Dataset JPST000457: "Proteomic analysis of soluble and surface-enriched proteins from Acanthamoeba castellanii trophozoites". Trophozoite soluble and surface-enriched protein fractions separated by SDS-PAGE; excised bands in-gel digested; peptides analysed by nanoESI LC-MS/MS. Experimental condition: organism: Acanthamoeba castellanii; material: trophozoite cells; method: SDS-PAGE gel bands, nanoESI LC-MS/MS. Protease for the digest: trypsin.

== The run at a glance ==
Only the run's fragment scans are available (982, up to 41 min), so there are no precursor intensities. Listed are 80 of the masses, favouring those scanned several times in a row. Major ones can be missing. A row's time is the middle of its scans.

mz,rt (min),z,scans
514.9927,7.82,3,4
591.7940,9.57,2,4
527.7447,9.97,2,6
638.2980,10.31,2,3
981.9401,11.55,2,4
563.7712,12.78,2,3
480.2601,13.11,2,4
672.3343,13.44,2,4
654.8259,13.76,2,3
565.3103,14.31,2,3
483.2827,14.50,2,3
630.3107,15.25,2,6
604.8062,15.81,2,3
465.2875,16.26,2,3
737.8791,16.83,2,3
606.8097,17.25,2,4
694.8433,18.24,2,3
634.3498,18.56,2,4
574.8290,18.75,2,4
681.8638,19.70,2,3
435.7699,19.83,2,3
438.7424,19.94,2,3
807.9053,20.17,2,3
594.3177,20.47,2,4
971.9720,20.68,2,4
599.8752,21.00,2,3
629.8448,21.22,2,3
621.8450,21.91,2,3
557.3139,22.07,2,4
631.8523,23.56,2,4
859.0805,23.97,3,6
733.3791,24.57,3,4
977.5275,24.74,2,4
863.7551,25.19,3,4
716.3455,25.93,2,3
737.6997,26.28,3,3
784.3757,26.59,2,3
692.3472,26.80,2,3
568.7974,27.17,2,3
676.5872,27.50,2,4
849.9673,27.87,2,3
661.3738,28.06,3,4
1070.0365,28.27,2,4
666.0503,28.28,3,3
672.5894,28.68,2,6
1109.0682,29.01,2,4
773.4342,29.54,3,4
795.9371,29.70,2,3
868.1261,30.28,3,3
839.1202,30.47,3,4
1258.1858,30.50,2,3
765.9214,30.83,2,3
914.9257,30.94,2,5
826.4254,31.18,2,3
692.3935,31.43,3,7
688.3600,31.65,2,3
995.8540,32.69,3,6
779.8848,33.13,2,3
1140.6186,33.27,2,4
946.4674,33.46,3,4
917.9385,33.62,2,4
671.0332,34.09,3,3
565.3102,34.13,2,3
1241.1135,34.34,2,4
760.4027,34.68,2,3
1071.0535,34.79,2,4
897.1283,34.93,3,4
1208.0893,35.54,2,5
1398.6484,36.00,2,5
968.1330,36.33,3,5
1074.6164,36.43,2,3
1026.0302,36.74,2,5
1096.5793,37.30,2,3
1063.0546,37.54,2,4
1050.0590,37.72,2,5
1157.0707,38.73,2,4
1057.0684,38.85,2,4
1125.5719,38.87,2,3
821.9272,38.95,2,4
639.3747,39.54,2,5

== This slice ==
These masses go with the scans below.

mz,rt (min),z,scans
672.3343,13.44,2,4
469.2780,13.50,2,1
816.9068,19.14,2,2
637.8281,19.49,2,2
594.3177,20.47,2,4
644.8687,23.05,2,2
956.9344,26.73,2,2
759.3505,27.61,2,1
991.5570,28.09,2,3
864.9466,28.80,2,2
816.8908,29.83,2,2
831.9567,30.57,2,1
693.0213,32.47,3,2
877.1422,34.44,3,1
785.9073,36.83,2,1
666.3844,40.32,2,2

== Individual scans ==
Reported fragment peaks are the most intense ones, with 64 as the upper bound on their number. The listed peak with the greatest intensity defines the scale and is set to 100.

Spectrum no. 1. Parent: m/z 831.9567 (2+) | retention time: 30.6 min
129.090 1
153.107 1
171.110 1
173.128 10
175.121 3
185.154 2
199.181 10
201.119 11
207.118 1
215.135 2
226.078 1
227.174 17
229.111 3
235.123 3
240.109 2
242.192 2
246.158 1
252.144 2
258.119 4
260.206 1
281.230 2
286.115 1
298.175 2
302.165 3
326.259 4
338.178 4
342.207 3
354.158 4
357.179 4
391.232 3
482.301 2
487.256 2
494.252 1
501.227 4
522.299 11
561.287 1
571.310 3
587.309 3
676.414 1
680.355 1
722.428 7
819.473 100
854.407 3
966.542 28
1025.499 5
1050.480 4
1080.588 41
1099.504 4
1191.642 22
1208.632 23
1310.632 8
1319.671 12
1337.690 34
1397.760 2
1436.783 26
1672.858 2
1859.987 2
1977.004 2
Plausible peptides:
1) ILVEQNFPSIAIYR - almost certain, 99%
Peak annotations:
175.121	y1
199.181	a2
227.174	b2
298.175	internal PSI
338.178	y2
357.179	internal VEQ
482.301	internal PSIAI
522.299	y4
680.355	b6-NH3
722.428	y6
819.473	y7
966.542	y8
1080.588	y9
1208.632	y10
1319.671	y11-H2O
1337.690	y11

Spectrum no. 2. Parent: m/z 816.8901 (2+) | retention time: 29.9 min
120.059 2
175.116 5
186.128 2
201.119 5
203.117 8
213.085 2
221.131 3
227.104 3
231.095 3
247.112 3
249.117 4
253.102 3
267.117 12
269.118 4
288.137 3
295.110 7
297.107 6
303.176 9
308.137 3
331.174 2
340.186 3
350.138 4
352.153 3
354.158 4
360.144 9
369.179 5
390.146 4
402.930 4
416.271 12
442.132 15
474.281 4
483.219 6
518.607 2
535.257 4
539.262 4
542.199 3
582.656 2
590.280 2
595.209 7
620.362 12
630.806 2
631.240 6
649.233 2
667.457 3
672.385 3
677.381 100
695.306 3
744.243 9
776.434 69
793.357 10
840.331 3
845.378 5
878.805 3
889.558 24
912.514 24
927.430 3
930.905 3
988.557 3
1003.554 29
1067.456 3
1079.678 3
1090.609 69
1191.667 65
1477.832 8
Plausible peptides:
1) M[+15.9949]FM[+15.9949]TSNLVGGFLQR - almost certain, 98%
Peak annotations:
175.116	y1
267.117	a2
295.110	b2
303.176	y2
620.362	y5
677.381	y6
776.434	y7
840.331	b7-NH3
1003.554	y9
1090.609	y10
1191.667	y11

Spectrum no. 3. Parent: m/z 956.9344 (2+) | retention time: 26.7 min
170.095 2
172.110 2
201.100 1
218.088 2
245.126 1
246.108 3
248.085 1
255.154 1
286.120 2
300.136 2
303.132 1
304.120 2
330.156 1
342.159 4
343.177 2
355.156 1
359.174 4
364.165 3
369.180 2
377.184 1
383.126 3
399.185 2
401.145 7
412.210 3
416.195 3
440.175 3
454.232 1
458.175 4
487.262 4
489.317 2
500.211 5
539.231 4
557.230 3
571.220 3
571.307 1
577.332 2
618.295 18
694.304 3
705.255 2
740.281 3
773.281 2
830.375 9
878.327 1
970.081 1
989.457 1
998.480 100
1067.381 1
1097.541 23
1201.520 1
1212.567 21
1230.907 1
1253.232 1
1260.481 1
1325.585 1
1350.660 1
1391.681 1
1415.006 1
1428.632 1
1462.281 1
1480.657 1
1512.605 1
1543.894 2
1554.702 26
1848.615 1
Plausible peptides:
1) NMLGPGMDVPAPDMGTGPR - highly likely, 90%
Peak annotations:
286.120	internal PGM
359.174	b3
401.145	internal PGMD
416.195	b4
487.262	y5
830.375	y8
998.480	y10
1097.541	y11
1212.567	y12
1325.585	y13-H2O
1480.657	y15-NH3
1554.702	y16

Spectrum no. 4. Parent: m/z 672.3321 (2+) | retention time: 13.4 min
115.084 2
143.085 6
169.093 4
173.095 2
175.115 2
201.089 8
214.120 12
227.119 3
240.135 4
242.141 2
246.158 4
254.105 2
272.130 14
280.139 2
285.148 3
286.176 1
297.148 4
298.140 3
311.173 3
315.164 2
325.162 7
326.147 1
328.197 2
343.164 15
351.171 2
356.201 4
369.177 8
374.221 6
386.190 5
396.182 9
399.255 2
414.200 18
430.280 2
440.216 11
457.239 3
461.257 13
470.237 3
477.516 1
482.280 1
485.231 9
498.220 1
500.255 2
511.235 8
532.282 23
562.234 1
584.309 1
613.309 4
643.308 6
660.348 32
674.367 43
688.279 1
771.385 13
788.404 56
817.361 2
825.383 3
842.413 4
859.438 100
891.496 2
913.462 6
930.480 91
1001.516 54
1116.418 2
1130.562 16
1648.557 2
Plausible peptides: no confident match

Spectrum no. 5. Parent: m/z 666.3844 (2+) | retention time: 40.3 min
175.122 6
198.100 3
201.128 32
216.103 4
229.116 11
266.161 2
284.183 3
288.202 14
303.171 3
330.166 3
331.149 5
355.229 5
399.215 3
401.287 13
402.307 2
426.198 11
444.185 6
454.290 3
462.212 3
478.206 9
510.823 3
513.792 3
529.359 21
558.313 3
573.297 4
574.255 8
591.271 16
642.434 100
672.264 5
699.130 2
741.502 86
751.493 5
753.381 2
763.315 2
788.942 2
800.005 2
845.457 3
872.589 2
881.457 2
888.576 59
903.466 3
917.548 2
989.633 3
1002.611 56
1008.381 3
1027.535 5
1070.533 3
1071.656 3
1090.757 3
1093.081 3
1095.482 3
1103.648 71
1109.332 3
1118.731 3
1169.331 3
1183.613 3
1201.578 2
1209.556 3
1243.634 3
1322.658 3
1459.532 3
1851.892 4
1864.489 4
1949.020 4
Plausible peptides:
1) DITNFVLQLLR - almost certain, 99%
Peak annotations:
175.122	y1
229.116	b2
288.202	y2
330.166	b3
401.287	y3
426.198	b4-H2O
574.255	b5-NH3
591.271	b5
642.434	y5
741.502	y6
888.576	y7
1002.611	y8
1027.535	b9-NH3
1103.648	y9

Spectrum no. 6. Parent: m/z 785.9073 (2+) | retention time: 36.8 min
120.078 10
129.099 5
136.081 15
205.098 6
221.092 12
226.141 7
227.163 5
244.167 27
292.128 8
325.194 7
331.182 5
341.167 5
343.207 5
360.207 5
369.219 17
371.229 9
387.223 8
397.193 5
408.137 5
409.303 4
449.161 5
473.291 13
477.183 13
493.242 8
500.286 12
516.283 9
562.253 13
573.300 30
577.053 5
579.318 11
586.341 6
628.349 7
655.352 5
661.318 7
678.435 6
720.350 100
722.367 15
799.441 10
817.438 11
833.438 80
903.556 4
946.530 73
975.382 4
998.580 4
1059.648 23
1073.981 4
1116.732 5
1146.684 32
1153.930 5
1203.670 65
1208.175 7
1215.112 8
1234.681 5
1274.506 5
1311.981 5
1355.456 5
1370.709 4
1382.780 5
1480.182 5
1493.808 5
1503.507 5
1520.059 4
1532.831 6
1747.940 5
Plausible peptides:
1) YGFGSLLIFGEE[+14.0157]PK - highly likely, 90%
Peak annotations:
120.078	Imm-F
205.098	internal GF
221.092	b2
244.167	y2
292.128	internal FGS
369.219	y3-H2O
371.229	internal GSLL
387.223	y3
720.350	y6
833.438	y7
946.530	y8
1203.670	y11

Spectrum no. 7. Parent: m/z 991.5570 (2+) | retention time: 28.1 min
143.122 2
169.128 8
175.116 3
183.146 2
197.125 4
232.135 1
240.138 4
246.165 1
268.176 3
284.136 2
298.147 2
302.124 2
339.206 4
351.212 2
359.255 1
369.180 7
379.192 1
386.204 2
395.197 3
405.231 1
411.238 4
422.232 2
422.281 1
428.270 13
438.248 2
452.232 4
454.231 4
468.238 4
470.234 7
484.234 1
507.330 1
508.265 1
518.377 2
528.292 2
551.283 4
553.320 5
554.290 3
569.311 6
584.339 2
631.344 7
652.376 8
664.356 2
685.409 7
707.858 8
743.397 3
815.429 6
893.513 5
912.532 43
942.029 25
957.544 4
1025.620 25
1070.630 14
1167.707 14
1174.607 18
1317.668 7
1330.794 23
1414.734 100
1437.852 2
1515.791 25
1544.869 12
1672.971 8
Plausible peptides:
1) VPLQDVYK[+14.0157]IGGIGTVPVGR - highly likely, 90%
Peak annotations:
175.116	y1
197.125	b2
339.206	internal PLQ
411.238	y4-NH3
454.231	internal PLQD
652.376	b6
685.409	y7
815.429	b7
893.513	y17^2
912.532	y10
942.029	y18^2
957.544	b8
1025.620	y11
1070.630	b9
1167.707	y12
1330.794	y13
1544.869	y15
1672.971	y16

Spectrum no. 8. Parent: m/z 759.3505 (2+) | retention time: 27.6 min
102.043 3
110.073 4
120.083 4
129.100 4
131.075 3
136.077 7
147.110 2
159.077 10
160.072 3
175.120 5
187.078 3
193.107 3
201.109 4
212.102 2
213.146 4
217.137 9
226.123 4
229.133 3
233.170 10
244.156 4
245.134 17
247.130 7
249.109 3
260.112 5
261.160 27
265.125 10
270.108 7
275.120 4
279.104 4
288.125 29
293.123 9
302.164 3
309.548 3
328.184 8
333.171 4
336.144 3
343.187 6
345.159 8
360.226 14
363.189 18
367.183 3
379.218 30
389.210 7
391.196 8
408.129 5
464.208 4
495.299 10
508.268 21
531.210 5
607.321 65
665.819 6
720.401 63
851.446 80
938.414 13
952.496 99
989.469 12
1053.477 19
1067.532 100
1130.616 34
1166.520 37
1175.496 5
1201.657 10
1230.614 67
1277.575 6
Plausible peptides:
1) TGEYDTMIVEGFR - almost certain, 99%
Peak annotations:
120.083	Imm-F
136.077	Imm-Y
159.077	b2
175.120	y1
217.137	internal MI-CO
245.134	internal MI
270.108	b3-H2O
607.321	y5
720.401	y6
851.446	y7
952.496	y8
1067.532	y9

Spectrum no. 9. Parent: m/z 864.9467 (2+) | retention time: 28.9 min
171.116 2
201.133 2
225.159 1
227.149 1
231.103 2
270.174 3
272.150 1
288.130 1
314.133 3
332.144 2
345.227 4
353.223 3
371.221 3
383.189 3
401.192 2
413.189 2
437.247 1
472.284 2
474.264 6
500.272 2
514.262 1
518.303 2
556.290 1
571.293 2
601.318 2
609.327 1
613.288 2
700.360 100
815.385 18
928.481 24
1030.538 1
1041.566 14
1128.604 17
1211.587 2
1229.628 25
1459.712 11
Plausible peptides:
1) GLVTETSLLDPEEGIR - almost certain, 99%
Peak annotations:
171.116	b2
314.133	internal TET-H2O
332.144	internal TET
345.227	y3
353.223	b4-H2O
474.264	y4
500.272	b5
556.290	y10-NH3^2
601.318	b6
700.360	y6
815.385	y7
928.481	y8
1041.566	y9
1128.604	y10
1229.628	y11
1459.712	y13

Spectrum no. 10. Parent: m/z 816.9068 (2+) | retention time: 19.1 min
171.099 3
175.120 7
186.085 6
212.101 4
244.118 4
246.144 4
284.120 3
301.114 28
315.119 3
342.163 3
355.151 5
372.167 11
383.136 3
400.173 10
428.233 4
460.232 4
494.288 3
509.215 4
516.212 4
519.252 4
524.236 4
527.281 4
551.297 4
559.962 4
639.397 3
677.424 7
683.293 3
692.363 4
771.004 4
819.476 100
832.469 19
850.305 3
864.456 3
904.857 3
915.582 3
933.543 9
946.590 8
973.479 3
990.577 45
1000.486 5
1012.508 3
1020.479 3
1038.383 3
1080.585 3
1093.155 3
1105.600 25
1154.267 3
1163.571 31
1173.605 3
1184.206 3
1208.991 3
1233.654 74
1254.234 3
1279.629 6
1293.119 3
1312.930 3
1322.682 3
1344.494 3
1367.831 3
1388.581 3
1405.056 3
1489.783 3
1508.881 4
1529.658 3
Plausible peptides:
1) ANDVAGDGTTTATVLAR - highly likely, 90%
Peak annotations:
175.120	y1
186.085	b2
301.114	b3
933.543	y9
990.577	y10
1105.600	y11
1233.654	y13

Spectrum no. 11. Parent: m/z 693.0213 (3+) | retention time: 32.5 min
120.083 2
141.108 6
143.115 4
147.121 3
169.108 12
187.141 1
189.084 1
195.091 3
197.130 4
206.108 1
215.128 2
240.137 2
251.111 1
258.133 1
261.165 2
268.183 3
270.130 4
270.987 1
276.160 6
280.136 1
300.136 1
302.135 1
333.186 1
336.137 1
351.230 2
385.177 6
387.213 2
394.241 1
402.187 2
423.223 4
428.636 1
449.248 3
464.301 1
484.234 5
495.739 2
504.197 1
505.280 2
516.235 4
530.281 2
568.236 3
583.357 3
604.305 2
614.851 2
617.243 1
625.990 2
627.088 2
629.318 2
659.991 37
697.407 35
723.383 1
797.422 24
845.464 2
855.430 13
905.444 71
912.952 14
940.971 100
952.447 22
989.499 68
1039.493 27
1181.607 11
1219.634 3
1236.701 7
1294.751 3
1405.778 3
Plausible peptides:
1) VPATDVEALK[+14.0157]SPLMGMFEK - more likely than not, 80%
2) VPATDVE[+14.0157]ALKSPLMGMFEK - less likely, 10%
The peaks do not settle the modification site.
Peak annotations (best match):
120.083	Imm-F
197.130	b2
276.160	y2
336.137	internal GMF
423.223	y3
484.234	b5
797.422	y14^2
905.444	y16^2
940.971	y17^2
952.447	y8
989.499	y18^2
1039.493	y9
1181.607	y10

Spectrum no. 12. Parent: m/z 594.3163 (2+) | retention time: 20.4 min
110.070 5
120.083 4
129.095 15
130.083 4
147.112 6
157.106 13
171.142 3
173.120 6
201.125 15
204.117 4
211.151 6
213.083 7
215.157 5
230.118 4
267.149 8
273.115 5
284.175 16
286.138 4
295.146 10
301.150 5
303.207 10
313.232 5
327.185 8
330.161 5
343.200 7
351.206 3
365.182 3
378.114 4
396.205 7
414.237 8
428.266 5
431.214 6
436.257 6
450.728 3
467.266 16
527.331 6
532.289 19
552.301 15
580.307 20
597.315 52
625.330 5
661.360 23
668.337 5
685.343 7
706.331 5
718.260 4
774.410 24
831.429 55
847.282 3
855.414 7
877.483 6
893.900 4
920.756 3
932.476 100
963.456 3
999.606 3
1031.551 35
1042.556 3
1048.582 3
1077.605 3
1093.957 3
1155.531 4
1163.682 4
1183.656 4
Plausible peptides:
1) GVVTGIETFHK - almost certain, 98%
Peak annotations:
110.070	Imm-H
120.083	Imm-F
147.112	y1
201.125	internal VT
267.149	y2-NH3
284.175	y2
414.237	b5
532.289	y4
774.410	y6
831.429	y7
932.476	y8
1031.551	y9

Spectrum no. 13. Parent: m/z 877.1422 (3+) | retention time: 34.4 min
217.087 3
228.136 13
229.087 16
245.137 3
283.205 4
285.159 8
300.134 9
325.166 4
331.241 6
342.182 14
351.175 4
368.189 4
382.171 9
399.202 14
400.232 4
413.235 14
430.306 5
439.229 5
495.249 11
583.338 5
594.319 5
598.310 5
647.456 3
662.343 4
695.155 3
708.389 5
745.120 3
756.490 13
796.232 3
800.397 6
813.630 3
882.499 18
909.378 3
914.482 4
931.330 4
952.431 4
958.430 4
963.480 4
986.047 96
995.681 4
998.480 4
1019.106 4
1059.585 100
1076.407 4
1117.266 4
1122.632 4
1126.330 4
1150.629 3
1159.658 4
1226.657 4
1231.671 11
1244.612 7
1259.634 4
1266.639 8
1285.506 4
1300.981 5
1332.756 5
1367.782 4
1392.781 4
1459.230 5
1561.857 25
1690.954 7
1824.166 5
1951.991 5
Plausible peptides: none found

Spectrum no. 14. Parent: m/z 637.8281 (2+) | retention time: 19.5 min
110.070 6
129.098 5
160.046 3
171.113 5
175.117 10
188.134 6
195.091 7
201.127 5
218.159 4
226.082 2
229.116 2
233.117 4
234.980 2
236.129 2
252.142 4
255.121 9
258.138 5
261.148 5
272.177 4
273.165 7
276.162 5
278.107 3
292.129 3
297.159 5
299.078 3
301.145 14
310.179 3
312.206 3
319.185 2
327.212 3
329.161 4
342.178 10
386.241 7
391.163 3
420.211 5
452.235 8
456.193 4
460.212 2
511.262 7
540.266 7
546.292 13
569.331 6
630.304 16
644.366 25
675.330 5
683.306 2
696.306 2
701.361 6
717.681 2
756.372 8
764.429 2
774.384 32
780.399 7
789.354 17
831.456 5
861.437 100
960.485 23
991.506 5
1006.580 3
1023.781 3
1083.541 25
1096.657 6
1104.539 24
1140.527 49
Plausible peptides:
1) IGSGVSEVEVE[+14.0157]R - about even, 55%
2) IGSGVSEVE[+14.0157]VER - less likely, 35%
The peaks do not settle the modification site.
Peak annotations (best match):
171.113	b2
175.117	y1
229.116	internal EV
258.138	b3
297.159	b4-H2O
301.145	y2-NH3
546.292	y4
630.304	b7
756.372	y6-H2O
774.384	y6
861.437	y7
960.485	y8
1104.539	y10

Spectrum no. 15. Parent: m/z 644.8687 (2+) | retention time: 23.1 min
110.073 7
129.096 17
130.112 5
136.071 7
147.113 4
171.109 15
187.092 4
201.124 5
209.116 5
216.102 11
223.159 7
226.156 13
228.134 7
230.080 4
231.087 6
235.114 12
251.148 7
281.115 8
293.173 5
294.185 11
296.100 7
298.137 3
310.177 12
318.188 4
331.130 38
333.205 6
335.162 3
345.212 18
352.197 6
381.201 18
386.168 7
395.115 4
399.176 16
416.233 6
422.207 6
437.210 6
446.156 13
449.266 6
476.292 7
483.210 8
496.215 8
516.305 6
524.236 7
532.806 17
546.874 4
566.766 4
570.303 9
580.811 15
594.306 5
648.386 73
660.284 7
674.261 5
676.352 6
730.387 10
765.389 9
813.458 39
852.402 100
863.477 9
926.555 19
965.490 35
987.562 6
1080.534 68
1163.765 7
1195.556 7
Plausible peptides:
1) KPHLTAFLAYK - highly likely, 85%
Peak annotations:
110.073	Imm-H
147.113	y1
226.156	b2
310.177	y2
476.292	b4
648.386	b6
813.458	y7

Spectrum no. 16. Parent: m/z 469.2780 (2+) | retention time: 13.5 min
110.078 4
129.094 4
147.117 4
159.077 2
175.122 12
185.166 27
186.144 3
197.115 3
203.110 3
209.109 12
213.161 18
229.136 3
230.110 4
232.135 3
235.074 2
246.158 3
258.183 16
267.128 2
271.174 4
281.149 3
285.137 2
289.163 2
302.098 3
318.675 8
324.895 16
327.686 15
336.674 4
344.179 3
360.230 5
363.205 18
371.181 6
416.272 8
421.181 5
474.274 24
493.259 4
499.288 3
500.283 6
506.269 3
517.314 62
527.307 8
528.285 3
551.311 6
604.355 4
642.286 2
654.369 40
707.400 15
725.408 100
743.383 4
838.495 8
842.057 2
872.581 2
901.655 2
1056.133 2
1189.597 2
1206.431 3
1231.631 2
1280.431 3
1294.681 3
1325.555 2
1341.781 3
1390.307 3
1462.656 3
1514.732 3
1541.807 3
Plausible peptides:
1) VLAHTQIR - highly likely, 85%
Peak annotations:
175.122	y1
185.166	a2
213.161	b2
271.174	y2-NH3
327.686	y5^2
363.205	y6^2
416.272	y3
500.283	y4-NH3
517.314	y4
654.369	y5
707.400	y6-H2O
725.408	y6
838.495	y7

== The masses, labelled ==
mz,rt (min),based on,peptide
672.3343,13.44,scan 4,unassigned
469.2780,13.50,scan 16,VLAHTQIR
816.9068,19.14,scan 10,ANDVAGDGTTTATVLAR
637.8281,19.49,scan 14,IGSGVSEVEVE[+14.0157]R (site uncertain)
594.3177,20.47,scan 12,GVVTGIETFHK
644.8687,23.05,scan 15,KPHLTAFLAYK
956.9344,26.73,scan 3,NMLGPGMDVPAPDMGTGPR
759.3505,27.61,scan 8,TGEYDTMIVEGFR
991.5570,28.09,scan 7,VPLQDVYK[+14.0157]IGGIGTVPVGR
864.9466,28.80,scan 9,GLVTETSLLDPEEGIR
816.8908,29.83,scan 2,M[+15.9949]FM[+15.9949]TSNLVGGFLQR
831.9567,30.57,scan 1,ILVEQNFPSIAIYR
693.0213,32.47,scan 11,VPATDVEALK[+14.0157]SPLMGMFEK (site uncertain)
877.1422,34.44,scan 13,unassigned
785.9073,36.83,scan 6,YGFGSLLIFGEE[+14.0157]PK
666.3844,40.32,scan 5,DITNFVLQLLR